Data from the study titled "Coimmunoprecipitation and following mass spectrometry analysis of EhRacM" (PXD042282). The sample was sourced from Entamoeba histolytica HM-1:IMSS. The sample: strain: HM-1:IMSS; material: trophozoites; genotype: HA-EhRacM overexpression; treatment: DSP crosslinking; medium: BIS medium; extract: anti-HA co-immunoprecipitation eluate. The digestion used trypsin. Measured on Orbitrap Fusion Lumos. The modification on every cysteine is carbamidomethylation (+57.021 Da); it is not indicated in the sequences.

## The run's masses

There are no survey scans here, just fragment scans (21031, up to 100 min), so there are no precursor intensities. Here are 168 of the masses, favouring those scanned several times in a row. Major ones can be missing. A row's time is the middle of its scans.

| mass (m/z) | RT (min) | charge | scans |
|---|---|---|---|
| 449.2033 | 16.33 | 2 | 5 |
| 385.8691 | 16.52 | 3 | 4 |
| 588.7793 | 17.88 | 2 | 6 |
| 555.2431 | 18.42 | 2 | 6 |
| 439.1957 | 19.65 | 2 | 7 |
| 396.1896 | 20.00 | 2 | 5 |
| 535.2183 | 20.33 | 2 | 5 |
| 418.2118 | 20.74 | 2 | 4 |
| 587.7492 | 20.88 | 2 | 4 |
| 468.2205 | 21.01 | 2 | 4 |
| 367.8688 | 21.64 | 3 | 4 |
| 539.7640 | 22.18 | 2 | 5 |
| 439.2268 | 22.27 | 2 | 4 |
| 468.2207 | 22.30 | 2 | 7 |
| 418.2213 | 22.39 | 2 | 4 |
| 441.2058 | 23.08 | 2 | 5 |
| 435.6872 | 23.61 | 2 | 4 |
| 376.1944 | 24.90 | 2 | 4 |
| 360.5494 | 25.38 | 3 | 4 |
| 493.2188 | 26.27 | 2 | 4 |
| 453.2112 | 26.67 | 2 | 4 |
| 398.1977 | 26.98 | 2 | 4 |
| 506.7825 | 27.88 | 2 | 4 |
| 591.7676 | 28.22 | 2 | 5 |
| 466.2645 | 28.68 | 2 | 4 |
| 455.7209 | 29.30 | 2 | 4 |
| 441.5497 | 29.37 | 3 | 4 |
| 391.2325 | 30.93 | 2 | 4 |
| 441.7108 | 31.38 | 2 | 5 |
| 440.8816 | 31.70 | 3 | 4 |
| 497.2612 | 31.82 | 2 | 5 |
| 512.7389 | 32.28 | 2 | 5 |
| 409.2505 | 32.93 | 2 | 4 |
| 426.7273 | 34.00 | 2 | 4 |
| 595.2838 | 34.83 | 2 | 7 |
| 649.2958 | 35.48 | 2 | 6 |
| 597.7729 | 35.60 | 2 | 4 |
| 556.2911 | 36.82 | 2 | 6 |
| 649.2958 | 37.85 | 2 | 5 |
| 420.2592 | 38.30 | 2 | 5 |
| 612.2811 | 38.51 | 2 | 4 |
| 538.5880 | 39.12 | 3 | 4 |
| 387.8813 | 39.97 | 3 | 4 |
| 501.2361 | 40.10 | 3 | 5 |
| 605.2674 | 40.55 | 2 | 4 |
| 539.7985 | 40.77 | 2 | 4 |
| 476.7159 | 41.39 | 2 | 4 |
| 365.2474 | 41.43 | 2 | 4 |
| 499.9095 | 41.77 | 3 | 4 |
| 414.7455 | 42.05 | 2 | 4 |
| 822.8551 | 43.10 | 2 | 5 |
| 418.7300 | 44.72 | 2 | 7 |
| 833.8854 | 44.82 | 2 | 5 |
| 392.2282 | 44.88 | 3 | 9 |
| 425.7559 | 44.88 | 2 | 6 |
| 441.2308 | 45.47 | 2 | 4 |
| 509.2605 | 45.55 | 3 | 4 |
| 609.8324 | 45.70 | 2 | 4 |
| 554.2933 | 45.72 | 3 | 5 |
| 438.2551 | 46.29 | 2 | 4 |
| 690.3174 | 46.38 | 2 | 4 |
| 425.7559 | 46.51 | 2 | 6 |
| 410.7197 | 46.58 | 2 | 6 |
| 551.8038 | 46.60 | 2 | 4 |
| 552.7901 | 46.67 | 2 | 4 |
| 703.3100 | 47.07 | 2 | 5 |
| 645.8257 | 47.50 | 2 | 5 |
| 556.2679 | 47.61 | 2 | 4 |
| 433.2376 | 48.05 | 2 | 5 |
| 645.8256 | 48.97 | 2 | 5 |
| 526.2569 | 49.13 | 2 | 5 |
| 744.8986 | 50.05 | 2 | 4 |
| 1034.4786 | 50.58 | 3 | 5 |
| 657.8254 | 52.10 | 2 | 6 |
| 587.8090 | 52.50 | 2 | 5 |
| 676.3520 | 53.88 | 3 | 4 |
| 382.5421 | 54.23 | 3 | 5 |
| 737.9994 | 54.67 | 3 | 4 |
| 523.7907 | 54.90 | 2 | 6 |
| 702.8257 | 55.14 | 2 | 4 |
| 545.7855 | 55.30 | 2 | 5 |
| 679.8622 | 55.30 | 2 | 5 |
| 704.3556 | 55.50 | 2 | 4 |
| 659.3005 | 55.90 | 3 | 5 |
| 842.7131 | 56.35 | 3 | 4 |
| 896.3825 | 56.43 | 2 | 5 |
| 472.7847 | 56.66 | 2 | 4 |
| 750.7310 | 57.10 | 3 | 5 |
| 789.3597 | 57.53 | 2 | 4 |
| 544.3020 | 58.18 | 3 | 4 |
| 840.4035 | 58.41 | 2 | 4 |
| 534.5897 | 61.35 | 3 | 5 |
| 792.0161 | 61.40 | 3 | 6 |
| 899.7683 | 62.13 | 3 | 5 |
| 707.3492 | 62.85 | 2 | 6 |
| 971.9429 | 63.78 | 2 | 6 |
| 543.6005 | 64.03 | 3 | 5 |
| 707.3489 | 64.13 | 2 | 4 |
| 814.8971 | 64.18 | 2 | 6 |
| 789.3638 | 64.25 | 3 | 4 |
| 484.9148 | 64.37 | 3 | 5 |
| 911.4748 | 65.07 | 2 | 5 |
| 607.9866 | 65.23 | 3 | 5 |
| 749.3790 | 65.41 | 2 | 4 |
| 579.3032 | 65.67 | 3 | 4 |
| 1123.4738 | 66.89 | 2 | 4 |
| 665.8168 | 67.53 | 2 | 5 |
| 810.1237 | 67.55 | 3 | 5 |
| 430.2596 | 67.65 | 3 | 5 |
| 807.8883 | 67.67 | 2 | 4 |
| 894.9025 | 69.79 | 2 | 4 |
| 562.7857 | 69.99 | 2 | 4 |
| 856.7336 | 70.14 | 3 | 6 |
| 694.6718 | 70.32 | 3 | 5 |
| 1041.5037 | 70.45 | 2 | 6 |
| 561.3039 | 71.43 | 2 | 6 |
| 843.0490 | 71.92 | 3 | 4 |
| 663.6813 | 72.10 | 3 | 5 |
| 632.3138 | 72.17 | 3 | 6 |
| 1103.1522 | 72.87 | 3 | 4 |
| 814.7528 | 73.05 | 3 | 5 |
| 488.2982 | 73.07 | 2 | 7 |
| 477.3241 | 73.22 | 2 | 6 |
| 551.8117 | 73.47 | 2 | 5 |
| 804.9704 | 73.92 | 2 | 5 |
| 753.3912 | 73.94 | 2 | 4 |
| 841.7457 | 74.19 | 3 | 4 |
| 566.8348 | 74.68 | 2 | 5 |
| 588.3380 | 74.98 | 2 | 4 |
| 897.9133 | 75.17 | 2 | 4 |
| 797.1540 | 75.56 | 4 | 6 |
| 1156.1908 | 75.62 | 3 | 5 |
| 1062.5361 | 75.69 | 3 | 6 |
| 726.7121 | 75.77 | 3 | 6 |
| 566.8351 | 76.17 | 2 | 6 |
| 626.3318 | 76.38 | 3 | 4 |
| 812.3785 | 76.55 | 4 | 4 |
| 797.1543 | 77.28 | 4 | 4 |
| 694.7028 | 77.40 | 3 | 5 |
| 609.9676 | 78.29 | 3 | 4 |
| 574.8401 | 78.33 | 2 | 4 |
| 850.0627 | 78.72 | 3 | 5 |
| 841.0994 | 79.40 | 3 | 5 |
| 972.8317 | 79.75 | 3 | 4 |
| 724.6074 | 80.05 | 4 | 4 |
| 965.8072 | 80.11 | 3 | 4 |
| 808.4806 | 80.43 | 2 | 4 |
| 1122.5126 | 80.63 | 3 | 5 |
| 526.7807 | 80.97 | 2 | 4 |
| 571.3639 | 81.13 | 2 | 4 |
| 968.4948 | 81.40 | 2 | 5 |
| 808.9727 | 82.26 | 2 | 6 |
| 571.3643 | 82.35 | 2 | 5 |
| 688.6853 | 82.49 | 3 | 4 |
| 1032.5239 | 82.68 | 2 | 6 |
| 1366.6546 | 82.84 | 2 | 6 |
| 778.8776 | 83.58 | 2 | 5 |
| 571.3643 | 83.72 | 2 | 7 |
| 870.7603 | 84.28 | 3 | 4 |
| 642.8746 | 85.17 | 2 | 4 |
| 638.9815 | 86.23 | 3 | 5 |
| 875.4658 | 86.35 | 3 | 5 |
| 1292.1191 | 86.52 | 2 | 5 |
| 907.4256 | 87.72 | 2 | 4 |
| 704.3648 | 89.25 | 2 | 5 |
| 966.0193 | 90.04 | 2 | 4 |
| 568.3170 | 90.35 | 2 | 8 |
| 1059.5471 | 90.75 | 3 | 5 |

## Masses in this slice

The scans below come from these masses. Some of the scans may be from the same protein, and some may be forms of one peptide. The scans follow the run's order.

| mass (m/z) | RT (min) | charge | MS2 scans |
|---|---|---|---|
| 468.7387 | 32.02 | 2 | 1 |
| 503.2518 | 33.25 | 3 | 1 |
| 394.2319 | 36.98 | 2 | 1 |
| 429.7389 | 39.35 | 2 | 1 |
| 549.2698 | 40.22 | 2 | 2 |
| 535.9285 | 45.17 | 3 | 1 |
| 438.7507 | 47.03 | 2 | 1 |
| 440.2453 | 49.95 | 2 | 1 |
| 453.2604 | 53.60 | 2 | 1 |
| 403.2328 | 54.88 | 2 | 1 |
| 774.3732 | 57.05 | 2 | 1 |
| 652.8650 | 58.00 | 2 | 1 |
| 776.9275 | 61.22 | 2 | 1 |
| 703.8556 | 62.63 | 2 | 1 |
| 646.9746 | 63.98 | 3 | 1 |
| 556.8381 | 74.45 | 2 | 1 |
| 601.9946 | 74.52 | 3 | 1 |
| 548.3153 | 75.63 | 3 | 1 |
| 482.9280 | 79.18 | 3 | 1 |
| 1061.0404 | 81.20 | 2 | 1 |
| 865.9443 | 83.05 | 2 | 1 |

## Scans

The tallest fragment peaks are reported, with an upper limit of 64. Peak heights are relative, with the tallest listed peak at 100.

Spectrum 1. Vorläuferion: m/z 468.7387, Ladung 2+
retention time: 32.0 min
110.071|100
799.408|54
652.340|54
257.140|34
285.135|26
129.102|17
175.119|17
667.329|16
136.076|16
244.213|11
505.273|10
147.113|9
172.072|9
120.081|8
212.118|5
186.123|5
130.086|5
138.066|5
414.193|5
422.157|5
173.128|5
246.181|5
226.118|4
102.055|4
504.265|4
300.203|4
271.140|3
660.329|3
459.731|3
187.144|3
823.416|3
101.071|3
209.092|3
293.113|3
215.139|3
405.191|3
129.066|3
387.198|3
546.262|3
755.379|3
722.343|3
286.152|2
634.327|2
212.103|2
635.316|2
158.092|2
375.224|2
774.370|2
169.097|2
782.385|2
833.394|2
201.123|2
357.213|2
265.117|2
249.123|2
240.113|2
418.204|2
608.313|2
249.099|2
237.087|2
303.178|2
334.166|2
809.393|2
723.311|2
Candidate sequences:
- HFFTTQR (prob. 99%)
From: J domain-containing protein (EHI_200560, C4M3X2)
Ions assigned: immonium H (110.071); y6 (799.408); y5 (652.340); a2 (257.140); b2 (285.135); y1 (175.119); y4 (505.273); immonium F (120.081); b3-H2O (414.193); parent-H2O(2+) (459.731); immonium Q (101.071); y3-NH3 (387.198); y2-NH3 (286.152); y5-H2O (634.327); y5-NH3 (635.316); y1-NH3 (158.092); y6-NH3 (782.385); int FT (249.123); y2 (303.178)
Another precursor seems to contribute: NGVYEEVK (2+), giving y1 (147.113); b2 (172.072); y2 (246.181); b3 (271.140); y3 (375.224); y4 (504.265); y5 (667.329); y7 (823.416)

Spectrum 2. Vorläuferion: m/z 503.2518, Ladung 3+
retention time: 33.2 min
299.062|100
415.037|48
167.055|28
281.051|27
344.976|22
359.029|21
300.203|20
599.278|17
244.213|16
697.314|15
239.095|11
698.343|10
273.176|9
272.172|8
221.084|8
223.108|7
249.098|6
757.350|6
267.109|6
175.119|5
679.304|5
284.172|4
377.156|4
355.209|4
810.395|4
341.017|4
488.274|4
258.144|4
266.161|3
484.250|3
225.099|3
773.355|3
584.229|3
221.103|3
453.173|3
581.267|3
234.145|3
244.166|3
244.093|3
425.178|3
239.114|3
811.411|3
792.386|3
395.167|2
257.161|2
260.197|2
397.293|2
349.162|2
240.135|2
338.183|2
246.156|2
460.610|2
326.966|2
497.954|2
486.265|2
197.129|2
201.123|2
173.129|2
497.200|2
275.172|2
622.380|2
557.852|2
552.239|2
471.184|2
Candidate sequences:
- ISHTEELVDEAHK (prob. 90%)
From: Transmembrane protein tmp21, putative (EHI_058320, A0A8U0WP96)
Ions assigned: y5 (599.278); b6 (697.314); y6 (698.343); b6-H2O (679.304); y2 (284.172); y3 (355.209); b7 (810.395); y2-H2O (266.161); y4 (484.250); y5-H2O (581.267); b7-H2O (792.386); b6(2+) (349.162); b3 (338.183); b2 (201.123); a2 (173.129)

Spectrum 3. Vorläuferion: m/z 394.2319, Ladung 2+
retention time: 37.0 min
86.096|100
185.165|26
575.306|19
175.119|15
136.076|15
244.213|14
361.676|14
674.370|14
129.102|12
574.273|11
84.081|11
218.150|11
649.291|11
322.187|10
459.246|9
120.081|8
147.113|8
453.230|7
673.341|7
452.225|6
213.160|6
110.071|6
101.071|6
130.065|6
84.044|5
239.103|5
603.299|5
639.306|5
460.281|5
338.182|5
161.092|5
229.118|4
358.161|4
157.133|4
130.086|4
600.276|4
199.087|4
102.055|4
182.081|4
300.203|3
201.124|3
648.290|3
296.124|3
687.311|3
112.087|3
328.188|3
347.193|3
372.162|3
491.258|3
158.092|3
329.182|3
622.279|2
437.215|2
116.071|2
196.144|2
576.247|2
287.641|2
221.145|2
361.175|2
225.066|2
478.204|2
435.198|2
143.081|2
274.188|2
Candidate sequences:
- IVDLEAK (prob. 99%)
From: J domain-containing protein (EHI_200560, C4M3X2)
Ions assigned: immonium L/I (86.096); a2 (185.165); y5 (575.306); y6 (674.370); y1-H2O (129.102); immonium K-NH3 (84.081); y2 (218.150); y1 (147.113); b2 (213.160); immonium E-H2O (84.044); y4 (460.281); int DL (229.118); int DLE (358.161); y1-NH3 (130.086); immonium E (102.055); y2-NH3 (201.124); b3 (328.188); y3 (347.193); y3-H2O (329.182)

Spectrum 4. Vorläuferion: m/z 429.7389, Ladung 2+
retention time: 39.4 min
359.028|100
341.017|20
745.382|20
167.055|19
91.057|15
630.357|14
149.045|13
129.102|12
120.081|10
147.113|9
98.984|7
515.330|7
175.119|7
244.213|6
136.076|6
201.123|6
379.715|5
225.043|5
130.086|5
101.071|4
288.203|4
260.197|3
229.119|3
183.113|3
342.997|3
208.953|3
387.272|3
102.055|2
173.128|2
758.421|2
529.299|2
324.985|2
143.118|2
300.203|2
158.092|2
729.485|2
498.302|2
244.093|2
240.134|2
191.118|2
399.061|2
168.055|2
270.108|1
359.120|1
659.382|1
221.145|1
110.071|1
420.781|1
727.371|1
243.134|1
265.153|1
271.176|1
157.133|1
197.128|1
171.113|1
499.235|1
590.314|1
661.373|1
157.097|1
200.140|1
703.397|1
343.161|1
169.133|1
Candidate sequences:
- LDDQVLR (prob. 99%)
From: MPN domain-containing protein (EHI_050500, C4LTS3)
Ions assigned: y6 (745.382); y5 (630.357); y4 (515.330); y1 (175.119); a2 (201.123); immonium Q (101.071); y2 (288.203); b2 (229.119); y3 (387.272); y1-NH3 (158.092); y4-NH3 (498.302); y6-H2O (727.371); y2-NH3 (271.176)

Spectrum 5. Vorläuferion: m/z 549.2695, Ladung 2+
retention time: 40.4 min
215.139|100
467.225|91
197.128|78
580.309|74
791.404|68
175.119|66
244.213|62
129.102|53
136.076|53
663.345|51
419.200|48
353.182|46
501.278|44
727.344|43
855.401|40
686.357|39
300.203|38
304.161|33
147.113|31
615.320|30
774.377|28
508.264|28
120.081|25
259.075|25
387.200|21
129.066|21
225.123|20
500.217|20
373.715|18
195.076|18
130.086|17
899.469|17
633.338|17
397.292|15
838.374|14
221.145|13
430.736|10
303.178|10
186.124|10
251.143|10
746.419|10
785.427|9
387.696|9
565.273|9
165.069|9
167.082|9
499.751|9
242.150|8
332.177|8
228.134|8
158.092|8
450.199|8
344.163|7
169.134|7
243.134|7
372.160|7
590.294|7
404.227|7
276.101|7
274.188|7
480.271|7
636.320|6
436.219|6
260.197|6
Candidate sequences:
- EIQM(+15.99)IYER (prob. 99%)
From: MPN domain-containing protein (EHI_050500, C4LTS3)
Ions assigned: a2 (215.139); y3 (467.225); y4 (580.309); y6-CH4SO (791.404); y1 (175.119); immonium Y (136.076); y5-CH4SO (663.345); y6-H2O(2+) (419.200); b3-H2O (353.182); y5 (727.344); y6 (855.401); y2 (304.161); b2-H2O (225.123); b4-H2O (500.217); y6-NH3 (838.374); int IQ (242.150); y1-NH3 (158.092); y3-NH3 (450.199); b2 (243.134); int QM(+15.99) (276.101)

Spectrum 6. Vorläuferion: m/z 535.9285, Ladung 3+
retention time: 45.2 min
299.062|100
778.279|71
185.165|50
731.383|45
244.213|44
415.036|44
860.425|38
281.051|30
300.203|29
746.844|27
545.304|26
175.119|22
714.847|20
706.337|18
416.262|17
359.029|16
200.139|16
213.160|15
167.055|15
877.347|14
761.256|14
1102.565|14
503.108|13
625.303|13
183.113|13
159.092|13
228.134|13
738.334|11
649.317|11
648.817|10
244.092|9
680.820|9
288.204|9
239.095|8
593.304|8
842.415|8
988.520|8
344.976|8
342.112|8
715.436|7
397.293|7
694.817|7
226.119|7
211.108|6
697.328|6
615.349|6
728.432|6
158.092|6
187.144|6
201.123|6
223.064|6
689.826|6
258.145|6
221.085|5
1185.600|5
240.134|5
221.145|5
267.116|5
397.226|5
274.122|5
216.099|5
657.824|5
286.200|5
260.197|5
Candidate sequences:
- INEM(+15.99)NKEWEQLR (prob. 99%)
From: J domain-containing protein (EHI_200560, C4M3X2)
Ions assigned: y5 (731.383); y6 (860.425); y11(2+) (746.844); y4 (545.304); y1 (175.119); y11-CH4SO(2+) (714.847); y3 (416.262); a2 (200.139); y8 (1102.565); y9(2+) (625.303); immonium W (159.092); b2 (228.134); y11-NH3(2+) (738.334); y10-H2O(2+) (680.820); y2 (288.204); y9-CH4SO(2+) (593.304); y6-H2O (842.415); y7 (988.520); b2-NH3 (211.108); y1-NH3 (158.092); y10(2+) (689.826); y9-CH4SO (1185.600); y10-CH4SO(2+) (657.824)

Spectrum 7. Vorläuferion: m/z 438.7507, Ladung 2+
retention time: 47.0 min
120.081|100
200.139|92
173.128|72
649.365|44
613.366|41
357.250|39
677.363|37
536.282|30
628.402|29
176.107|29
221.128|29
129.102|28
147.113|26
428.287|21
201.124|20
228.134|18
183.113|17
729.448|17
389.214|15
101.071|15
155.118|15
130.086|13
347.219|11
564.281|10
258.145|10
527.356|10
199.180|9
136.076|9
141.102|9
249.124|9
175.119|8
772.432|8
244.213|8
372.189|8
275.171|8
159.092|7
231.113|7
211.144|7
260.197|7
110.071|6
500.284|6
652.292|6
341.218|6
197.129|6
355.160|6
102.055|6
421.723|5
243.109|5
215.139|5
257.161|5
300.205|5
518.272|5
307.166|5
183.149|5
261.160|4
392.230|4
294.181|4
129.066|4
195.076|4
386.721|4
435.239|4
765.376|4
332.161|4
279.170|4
Candidate sequences:
- NILFNQK (prob. 99%)
From: MPN domain-containing protein (EHI_050500, C4LTS3)
Ions assigned: immonium F (120.081); a2 (200.139); y5 (649.365); y4 (536.282); y1-H2O (129.102); y1 (147.113); b2 (228.134); y3 (389.214); immonium Q (101.071); y1-NH3 (130.086); y2-NH3 (258.145); y3-NH3 (372.189); y2 (275.171); b3 (341.218); y2-H2O (257.161); y4-H2O (518.272)

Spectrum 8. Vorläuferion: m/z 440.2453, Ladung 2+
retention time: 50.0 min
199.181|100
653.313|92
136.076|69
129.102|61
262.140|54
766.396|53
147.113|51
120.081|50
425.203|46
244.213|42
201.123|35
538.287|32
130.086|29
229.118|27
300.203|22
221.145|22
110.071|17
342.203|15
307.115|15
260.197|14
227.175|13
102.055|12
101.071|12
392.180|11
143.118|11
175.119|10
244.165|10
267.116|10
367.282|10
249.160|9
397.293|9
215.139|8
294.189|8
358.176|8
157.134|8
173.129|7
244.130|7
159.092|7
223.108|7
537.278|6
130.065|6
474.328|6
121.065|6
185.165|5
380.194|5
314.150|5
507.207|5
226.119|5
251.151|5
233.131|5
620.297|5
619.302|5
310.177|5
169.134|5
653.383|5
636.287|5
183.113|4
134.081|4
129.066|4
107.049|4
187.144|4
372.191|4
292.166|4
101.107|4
Candidate sequences:
- IIDLYDK (prob. 99%)
From: MPN domain-containing protein (EHI_050500, C4LTS3)
Ions assigned: a2 (199.181); y5 (653.313); immonium Y (136.076); y1-H2O (129.102); y2 (262.140); y6 (766.396); y1 (147.113); y3 (425.203); int ID-CO (201.123); y4 (538.287); y1-NH3 (130.086); int ID (229.118); b3 (342.203); b2 (227.175); int DLY (392.180); y2-H2O (244.130); int DLYD (507.207); y5-NH3 (636.287); immonium K (101.107)

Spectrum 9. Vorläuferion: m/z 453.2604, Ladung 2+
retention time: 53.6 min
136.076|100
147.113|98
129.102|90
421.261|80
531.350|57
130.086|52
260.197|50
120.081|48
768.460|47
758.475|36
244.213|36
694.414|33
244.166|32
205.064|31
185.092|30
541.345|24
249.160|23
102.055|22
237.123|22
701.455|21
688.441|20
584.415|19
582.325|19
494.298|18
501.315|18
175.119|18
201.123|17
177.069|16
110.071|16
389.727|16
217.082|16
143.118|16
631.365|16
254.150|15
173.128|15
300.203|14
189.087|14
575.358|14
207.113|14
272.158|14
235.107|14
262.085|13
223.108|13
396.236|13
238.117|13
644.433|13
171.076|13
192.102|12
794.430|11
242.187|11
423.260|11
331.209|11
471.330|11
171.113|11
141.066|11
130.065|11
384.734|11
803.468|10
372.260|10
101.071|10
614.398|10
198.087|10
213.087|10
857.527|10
Candidate sequences:
- M(+15.99)GGIGTLLK (prob. 99%)
From: J domain-containing protein (EHI_200560, C4M3X2)
Ions assigned: y1 (147.113); y1-H2O (129.102); parent-CH4SO(2+) (421.261); y5 (531.350); y1-NH3 (130.086); y2 (260.197); y8 (758.475); b2 (205.064); y7 (701.455); b7-CH4SO (582.325); a2 (177.069); int IGT-H2O (254.150); int IGT (272.158); b3 (262.085); y6 (644.433); y2-H2O (242.187); b2-CH4SO (141.066); b3-CH4SO (198.087)

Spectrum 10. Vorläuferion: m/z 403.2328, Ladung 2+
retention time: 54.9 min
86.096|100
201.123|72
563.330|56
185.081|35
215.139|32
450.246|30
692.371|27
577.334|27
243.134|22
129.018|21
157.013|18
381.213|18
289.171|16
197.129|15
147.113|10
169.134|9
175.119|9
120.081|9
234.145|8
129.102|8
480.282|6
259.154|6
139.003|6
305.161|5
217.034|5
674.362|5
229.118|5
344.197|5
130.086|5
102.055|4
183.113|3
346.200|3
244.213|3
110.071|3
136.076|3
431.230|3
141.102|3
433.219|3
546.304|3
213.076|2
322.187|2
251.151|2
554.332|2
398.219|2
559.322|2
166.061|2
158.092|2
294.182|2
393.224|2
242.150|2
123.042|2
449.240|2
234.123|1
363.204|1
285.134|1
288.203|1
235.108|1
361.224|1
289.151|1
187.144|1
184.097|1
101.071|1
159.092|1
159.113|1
Candidate sequences:
- IEIGAFR (prob. 99%)
From: MPN domain-containing protein (EHI_050500, C4LTS3)
Ions assigned: immonium L/I (86.096); y5 (563.330); a2 (215.139); y4 (450.246); y6 (692.371); b2 (243.134); y1 (175.119); immonium F (120.081); y2-NH3 (305.161); y6-H2O (674.362); immonium E (102.055); y4-NH3 (433.219); y5-NH3 (546.304); y2 (322.187); y1-NH3 (158.092); y3 (393.224); int IGA (242.150)

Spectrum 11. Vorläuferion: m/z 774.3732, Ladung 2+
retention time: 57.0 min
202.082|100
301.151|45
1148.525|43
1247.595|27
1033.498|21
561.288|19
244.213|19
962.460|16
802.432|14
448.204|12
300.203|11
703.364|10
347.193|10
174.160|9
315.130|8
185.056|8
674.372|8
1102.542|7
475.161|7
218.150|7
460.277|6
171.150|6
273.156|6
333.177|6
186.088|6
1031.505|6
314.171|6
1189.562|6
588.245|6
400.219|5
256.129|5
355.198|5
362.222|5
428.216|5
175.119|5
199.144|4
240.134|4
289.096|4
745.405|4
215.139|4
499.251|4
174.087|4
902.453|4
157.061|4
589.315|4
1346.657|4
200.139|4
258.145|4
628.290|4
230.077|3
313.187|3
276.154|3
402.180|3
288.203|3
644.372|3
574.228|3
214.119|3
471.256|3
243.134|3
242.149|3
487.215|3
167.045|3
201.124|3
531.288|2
Candidate sequences:
- SNVVDACGAILDDAK (prob. 99%)
From: MPN domain-containing protein (EHI_050500, C4LTS3)
Ions assigned: b2 (202.082); b3 (301.151); y11 (1148.525); y12 (1247.595); y10 (1033.498); y5 (561.288); y9 (962.460); y8 (802.432); y4 (448.204); b2-NH3 (185.056); y6 (674.372); y2 (218.150); int VV-CO (171.150); a3 (273.156); y3 (333.177); int VVD (314.171); b4 (400.219); int NVVD (428.216); int VV (199.144); int ACG (289.096); y7 (745.405); a2 (174.087); y13 (1346.657); y2-H2O (200.139); int NVV (313.187); int CGAI (402.180); int NV (214.119); int GAI (242.149); y2-NH3 (201.124)
Another precursor seems to contribute: DNQSAEEELNELR (2+), giving y1 (175.119); b2 (230.077); y2 (288.203); y4 (531.288); y5 (644.372); y7 (902.453); y8 (1031.505); y9 (1102.542); y10 (1189.562)

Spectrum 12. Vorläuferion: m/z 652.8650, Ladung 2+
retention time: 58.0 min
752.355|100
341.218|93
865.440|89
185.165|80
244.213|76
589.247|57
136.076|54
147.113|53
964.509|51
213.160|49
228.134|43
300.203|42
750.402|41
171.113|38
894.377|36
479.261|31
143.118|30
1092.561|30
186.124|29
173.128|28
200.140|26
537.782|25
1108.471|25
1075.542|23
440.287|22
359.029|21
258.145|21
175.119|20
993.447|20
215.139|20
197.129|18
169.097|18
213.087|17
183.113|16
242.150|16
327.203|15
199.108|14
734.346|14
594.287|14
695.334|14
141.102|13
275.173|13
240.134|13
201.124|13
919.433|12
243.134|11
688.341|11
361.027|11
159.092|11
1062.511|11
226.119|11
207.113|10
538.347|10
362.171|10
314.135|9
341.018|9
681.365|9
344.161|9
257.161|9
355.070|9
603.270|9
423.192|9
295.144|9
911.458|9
Candidate sequences:
- IVQVLGTDGFQK (prob. 99%)
From: non-specific serine/threonine protein kinase (EHI_006800, C4M0F3)
Ions assigned: y7 (752.355); b3 (341.218); y8 (865.440); a2 (185.165); y1 (147.113); y9 (964.509); b2 (213.160); int VQ (228.134); int LG (171.113); y4 (479.261); int LG-CO (143.118); y10 (1092.561); int VQ-CO (200.140); y10-H2O(2+) (537.782); y10-NH3 (1075.542); b4 (440.287); y2-NH3 (258.145); int VQV (327.203); y7-H2O (734.346); y5 (594.287); y6 (695.334); y2 (275.173); y2-H2O (257.161)

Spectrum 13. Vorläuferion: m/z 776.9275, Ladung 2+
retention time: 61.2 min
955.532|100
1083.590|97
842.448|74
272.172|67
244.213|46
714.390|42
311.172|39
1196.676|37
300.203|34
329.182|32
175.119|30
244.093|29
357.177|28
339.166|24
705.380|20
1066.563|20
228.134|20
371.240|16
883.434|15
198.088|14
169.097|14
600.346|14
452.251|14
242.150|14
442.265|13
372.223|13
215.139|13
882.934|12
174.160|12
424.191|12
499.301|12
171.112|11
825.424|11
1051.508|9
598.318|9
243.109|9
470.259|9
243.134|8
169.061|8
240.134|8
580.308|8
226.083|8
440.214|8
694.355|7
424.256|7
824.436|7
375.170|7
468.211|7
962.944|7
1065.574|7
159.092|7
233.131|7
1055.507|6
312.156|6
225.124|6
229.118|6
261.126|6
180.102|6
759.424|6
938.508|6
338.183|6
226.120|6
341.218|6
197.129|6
Candidate sequences:
- EGGLLQLQNTQVPR (prob. 99%)
From: Uncharacterized protein (EHI_121740, C4M5C0)
Ions assigned: y8 (955.532); y9 (1083.590); y7 (842.448); y2 (272.172); y6 (714.390); y10 (1196.676); a4 (329.182); y1 (175.119); b3 (244.093); b4 (357.177); b4-H2O (339.166); y9-NH3 (1066.563); int QV (228.134); y3 (371.240); y5 (600.346); b5-H2O (452.251); int LQ (242.150); a5 (442.265); y4 (499.301); int GL (171.112); y7-NH3 (825.424); b6 (598.318); int QN (243.109); b5 (470.259); b2-H2O (169.061); b6-H2O (580.308); b3-H2O (226.083); y7-H2O (824.436); y9-H2O (1065.574); y8-NH3 (938.508); int GGLL (341.218); int VP (197.129)

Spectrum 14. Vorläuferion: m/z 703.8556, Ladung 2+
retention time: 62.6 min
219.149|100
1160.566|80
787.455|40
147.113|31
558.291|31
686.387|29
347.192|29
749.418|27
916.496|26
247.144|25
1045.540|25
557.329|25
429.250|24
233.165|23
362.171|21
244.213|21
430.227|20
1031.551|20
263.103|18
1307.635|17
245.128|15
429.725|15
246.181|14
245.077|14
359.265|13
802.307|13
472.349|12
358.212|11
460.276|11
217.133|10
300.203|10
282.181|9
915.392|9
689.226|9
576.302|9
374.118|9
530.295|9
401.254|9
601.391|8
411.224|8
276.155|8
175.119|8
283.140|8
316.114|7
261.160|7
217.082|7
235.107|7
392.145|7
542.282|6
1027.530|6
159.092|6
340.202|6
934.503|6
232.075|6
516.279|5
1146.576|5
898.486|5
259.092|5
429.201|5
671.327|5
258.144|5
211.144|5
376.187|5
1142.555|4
Candidate sequences:
- VFDEEGEELLVK (prob. 99%)
From: Transmembrane protein tmp21, putative (EHI_058320, A0A8U0WP96)
Ions assigned: a2 (219.149); y10 (1160.566); y7 (787.455); y1 (147.113); y8 (916.496); b2 (247.144); y9 (1045.540); b3 (362.171); int FD (263.103); y11 (1307.635); y2 (246.181); int DE (245.077); y3 (359.265); y4 (472.349); int DEE (374.118); y5 (601.391); int EEG (316.114); int DE-CO (217.082); int FD-CO (235.107); int FDE (392.145); y9-H2O (1027.530); y8-H2O (898.486); int EE (259.092); int GEEL (429.201); y10-H2O (1142.555)

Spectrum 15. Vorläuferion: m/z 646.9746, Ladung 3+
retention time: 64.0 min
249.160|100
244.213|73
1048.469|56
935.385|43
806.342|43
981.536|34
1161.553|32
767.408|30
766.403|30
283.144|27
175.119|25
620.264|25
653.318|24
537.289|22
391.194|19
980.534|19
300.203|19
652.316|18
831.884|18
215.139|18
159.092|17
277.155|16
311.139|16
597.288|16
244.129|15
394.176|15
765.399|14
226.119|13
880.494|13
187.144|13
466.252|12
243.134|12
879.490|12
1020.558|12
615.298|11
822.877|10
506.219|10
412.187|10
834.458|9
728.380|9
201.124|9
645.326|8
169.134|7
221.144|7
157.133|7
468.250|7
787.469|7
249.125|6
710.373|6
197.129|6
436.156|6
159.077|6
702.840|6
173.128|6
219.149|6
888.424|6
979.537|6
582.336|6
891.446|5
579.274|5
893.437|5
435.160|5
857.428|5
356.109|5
Candidate sequences:
- YIEEDKLLEWNDSER (prob. 99%)
From: MPN domain-containing protein (EHI_050500, C4LTS3)
Ions assigned: a2 (249.160); y8 (1048.469); y7 (935.385); y6 (806.342); y9 (1161.553); y1 (175.119); y5 (620.264); y3 (391.194); y13(2+) (831.884); int IE-CO (215.139); immonium W (159.092); b2 (277.155); int DK (244.129); int IE (243.134); y13-H2O(2+) (822.877); y4 (506.219); y10(2+) (645.326); y11(2+) (702.840); y14(2+) (888.424); b7 (891.446)

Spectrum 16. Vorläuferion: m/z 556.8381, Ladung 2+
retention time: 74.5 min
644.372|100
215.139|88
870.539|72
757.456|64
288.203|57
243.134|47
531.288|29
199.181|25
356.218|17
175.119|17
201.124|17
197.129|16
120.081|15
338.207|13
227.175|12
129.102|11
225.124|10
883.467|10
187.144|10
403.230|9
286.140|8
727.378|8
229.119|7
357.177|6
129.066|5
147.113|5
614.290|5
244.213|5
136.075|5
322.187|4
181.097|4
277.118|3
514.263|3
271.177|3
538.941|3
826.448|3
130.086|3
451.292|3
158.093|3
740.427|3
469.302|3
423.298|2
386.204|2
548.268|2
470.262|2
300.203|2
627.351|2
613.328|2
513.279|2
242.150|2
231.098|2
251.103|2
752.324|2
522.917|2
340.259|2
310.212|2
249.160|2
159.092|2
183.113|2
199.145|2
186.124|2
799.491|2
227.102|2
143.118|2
Candidate sequences:
- EILILQDLR (prob. 99%)
From: non-specific serine/threonine protein kinase (EHI_006800, C4M0F3)
Ions assigned: y5 (644.372); a2 (215.139); y7 (870.539); y6 (757.456); y2 (288.203); b2 (243.134); y4 (531.288); int IL-CO (199.181); b3 (356.218); y1 (175.119); int DL-CO (201.124); b3-H2O (338.207); int IL (227.175); b2-H2O (225.124); y3 (403.230); int DL (229.119); int LQD (357.177); y4-NH3 (514.263); y2-NH3 (271.177); b4-H2O (451.292); y1-NH3 (158.093); y6-NH3 (740.427); b4 (469.302); y3-NH3 (386.204); int ILQD (470.262); y5-NH3 (627.351); y4-H2O (513.279); int LQ (242.150); int ILI (340.259)

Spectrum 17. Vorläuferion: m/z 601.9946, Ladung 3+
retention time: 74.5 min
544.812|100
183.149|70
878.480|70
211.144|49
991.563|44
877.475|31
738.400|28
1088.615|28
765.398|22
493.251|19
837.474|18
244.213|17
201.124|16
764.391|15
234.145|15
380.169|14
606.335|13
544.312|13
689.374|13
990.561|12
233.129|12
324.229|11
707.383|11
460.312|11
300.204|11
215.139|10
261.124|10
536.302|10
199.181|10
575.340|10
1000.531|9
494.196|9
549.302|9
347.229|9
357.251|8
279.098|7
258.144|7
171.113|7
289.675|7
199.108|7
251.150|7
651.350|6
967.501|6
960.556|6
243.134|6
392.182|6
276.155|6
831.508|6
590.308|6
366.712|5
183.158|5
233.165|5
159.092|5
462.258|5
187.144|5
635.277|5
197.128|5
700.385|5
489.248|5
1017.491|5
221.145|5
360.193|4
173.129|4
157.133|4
Candidate sequences:
- NQHLITPYVYDLLSK (prob. 99%)
From: non-specific serine/threonine protein kinase (EHI_006800, C4M0F3)
Ions assigned: y6 (738.400); b4 (493.251); y7 (837.474); y2 (234.145); b3 (380.169); b5 (606.335); b6-H2O (689.374); b6 (707.383); y4 (460.312); y5 (575.340); y8 (1000.531); y9(2+) (549.302); y3 (347.229); b8 (967.501); int YDL (392.182); int PYV (360.193)
Another precursor seems to contribute: IPIINNFLEK (2+), giving b2 (211.144); y2 (276.155); b3 (324.229); y6 (764.391); y7 (877.475); y8 (990.561)

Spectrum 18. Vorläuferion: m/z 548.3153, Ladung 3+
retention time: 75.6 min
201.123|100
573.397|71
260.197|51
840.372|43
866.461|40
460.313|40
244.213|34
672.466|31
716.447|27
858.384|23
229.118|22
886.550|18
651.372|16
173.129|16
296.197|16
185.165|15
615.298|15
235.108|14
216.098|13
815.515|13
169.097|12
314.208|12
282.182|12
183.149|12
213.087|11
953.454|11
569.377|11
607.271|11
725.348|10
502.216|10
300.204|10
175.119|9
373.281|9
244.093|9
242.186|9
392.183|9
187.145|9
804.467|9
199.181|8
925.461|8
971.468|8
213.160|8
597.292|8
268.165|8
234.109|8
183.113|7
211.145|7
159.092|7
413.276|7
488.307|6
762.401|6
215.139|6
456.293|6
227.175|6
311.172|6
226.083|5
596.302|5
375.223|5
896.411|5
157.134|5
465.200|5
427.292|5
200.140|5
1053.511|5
Candidate sequences:
- ENIKEEDLVLSILK (prob. 99%)
From: Ras guanine nucleotide exchange factor glfB-like C-terminal domain-containing protein (EHI_170370, C4M7K0)
Ions assigned: y5 (573.397); y2 (260.197); b7-H2O (840.372); y4 (460.313); y6 (672.466); b7 (858.384); int LSI-H2O (296.197); a2 (216.098); int LSI (314.208); b8-H2O (953.454); b6-H2O (725.348); int KEED (502.216); y3 (373.281); b2 (244.093); y2-H2O (242.186); y3(2+) (187.145); b8 (971.468); b5-NH3 (597.292); int LVLS (413.276); b2-H2O (226.083); b5-H2O (596.302); int LSIL (427.292); b9-NH3 (1053.511)

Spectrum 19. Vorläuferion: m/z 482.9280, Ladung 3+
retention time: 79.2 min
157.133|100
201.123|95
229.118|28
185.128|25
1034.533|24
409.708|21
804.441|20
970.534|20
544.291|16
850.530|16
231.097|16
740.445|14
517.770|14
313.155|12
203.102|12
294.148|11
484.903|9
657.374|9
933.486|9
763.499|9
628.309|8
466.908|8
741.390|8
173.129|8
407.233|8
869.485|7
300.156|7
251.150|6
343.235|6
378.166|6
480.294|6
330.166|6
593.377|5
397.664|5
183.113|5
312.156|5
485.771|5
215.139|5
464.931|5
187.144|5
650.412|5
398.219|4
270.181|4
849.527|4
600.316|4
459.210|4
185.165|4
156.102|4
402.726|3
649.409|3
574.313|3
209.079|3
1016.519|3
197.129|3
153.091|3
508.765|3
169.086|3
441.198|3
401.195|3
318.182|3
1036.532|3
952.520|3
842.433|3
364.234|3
Candidate sequences:
- ALDITEFLHLM(+15.99)K (prob. 99%)
From: EF-hand calcium-binding domain containing protein (EHI_148810, B1N2G5)
Ions assigned: a2 (157.133); b2 (185.128); y8 (1034.533); y6 (804.441); y8-CH4SO (970.534); y4 (544.291); y6-CH4SO (740.445); y8(2+) (517.770); y2 (294.148); y5 (657.374); y7 (933.486); y3 (407.233); y7-CH4SO (869.485); b3 (300.156); y3-CH4SO (343.235); int TEF (378.166); y4-CH4SO (480.294); int DIT (330.166); y5-CH4SO (593.377); int DIT-H2O (312.156); y8-CH4SO(2+) (485.771); int FLH (398.219); int DITE (459.210); y6(2+) (402.726); y9(2+) (574.313); y8-H2O (1016.519); y8-H2O(2+) (508.765); int LHL (364.234)

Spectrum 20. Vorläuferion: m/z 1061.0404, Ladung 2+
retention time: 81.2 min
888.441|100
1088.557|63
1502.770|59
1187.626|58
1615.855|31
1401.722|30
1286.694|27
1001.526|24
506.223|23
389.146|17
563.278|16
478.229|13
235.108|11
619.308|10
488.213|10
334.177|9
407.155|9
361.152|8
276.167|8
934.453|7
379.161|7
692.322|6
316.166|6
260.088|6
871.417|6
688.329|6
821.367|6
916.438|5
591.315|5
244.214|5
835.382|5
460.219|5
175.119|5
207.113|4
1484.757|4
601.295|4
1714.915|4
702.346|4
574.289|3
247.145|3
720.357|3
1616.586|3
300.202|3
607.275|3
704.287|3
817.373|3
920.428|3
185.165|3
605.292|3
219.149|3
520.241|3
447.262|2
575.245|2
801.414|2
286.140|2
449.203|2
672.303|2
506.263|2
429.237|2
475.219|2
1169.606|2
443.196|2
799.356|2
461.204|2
Candidate sequences:
- GDSFVITDVVSLPVEGTETR (prob. 99%)
From: MPN domain-containing protein (EHI_050500, C4LTS3)
Ions assigned: y8 (888.441); y10 (1088.557); y14 (1502.770); y11 (1187.626); y15 (1615.855); y13 (1401.722); y12 (1286.694); y9 (1001.526); b5 (506.223); b4-H2O (389.146); y5 (563.278); a5 (478.229); int SF (235.108); b6 (619.308); b5-H2O (488.213); int SFV (334.177); b4 (407.155); y2 (276.167); b9 (934.453); a4 (379.161); y6 (692.322); int SFV-H2O (316.166); b3 (260.088); y8-NH3 (871.417); b9-H2O (916.438); a6 (591.315); b8 (835.382); y1 (175.119); int SF-CO (207.113); y14-H2O (1484.757); b6-H2O (601.295); y16 (1714.915); b7-H2O (702.346); int FV (247.145); b7 (720.357); b8-H2O (817.373); int FV-CO (219.149); int SFVI (447.262); int VEG (286.140); int DSFV (449.203); int VITD (429.237); y11-H2O (1169.606)

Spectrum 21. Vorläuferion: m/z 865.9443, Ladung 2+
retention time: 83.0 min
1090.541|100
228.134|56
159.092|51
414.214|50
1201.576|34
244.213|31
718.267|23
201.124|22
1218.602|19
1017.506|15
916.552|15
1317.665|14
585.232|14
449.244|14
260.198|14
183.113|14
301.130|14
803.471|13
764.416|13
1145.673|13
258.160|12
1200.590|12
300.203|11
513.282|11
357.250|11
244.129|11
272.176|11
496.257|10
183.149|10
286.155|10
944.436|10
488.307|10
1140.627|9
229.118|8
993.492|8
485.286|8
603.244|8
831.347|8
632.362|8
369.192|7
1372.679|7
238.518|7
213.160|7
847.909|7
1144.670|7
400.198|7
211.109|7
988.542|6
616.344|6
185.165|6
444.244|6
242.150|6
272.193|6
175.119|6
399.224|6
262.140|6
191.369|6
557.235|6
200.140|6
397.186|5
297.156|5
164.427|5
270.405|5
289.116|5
Candidate sequences:
- LNWVQPNDFEDILK (prob. 99%)
From: Uncharacterized protein (EHI_121740, C4M5C0)
Ions assigned: y9 (1090.541); b2 (228.134); immonium W (159.092); b3 (414.214); y10-NH3 (1201.576); int PNDFED (718.267); int DI-CO (201.124); y10 (1218.602); y11 (1317.665); y2 (260.198); int NW (301.130); y6 (764.416); int WV-CO (258.160); y10-H2O (1200.590); b4 (513.282); b4-NH3 (496.257); int WV (286.155); y4 (488.307); int DI (229.118); y8 (993.492); a4 (485.286); int PNDFE (603.244); int NWV (400.198); b2-NH3 (211.109); a2 (200.140); b3-NH3 (397.186)

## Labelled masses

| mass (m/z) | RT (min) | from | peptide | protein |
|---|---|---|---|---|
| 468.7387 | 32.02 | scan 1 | HFFTTQR | J domain-containing protein (C4M3X2) |
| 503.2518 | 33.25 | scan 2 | ISHTEELVDEAHK | Transmembrane protein tmp21, putative (A0A8U0WP96) |
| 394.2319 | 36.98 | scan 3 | IVDLEAK | J domain-containing protein (C4M3X2) |
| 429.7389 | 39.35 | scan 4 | LDDQVLR | MPN domain-containing protein (C4LTS3) |
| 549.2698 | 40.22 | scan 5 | EIQM(+15.99)IYER | MPN domain-containing protein (C4LTS3) |
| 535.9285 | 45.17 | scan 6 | INEM(+15.99)NKEWEQLR | J domain-containing protein (C4M3X2) |
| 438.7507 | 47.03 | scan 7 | NILFNQK | MPN domain-containing protein (C4LTS3) |
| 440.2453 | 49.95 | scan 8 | IIDLYDK | MPN domain-containing protein (C4LTS3) |
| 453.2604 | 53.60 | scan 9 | M(+15.99)GGIGTLLK | J domain-containing protein (C4M3X2) |
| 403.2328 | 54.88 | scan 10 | IEIGAFR | MPN domain-containing protein (C4LTS3) |
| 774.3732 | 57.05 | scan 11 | SNVVDACGAILDDAK | MPN domain-containing protein (C4LTS3) |
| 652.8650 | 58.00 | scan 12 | IVQVLGTDGFQK | non-specific serine/threonine protein kinase (C4M0F3) |
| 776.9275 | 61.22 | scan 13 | EGGLLQLQNTQVPR | Uncharacterized protein (C4M5C0) |
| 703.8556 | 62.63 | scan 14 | VFDEEGEELLVK | Transmembrane protein tmp21, putative (A0A8U0WP96) |
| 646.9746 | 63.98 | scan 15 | YIEEDKLLEWNDSER | MPN domain-containing protein (C4LTS3) |
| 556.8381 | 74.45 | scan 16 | EILILQDLR | non-specific serine/threonine protein kinase (C4M0F3) |
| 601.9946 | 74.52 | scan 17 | NQHLITPYVYDLLSK | non-specific serine/threonine protein kinase (C4M0F3) |
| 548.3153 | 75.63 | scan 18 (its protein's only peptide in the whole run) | ENIKEEDLVLSILK | Ras guanine nucleotide exchange factor glfB-like C-terminal domain-containing protein (C4M7K0) (rests on one peptide) |
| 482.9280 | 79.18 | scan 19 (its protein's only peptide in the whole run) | ALDITEFLHLM(+15.99)K | EF-hand calcium-binding domain containing protein (B1N2G5) (rests on one peptide) |
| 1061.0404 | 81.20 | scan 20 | GDSFVITDVVSLPVEGTETR | MPN domain-containing protein (C4LTS3) |
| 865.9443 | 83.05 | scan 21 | LNWVQPNDFEDILK | Uncharacterized protein (C4M5C0) |

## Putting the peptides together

- Scans 1, 3, 6 and 9: 4 peptides of J domain-containing protein (EHI_200560, C4M3X2). These scans cover residues 298-304, 362-368, 1358-1366 and 1611-1622 of its 2044 residues.
- Scans 2 and 14: 2 peptides of Transmembrane protein tmp21, putative (EHI_058320, A0A8U0WP96). These scans cover residues 61-72 and 134-146 of its 208 residues.
- Scans 4, 5, 7, 8, 10, 11, 15 and 20: 8 peptides of MPN domain-containing protein (EHI_050500, C4LTS3). These scans cover residues 18-32, 83-102, 177-183, 228-234, 261-267, 277-299 and 308-314 of its 318 residues.
- Scans 12, 16 and 17: 3 peptides of non-specific serine/threonine protein kinase (EHI_006800, C4M0F3). These scans cover residues 81-89, 245-256 and 289-303 of its 329 residues.
- Scans 13 and 21: 2 peptides of Uncharacterized protein (EHI_121740, C4M5C0). These scans cover residues 203-216 and 333-346 of its 360 residues.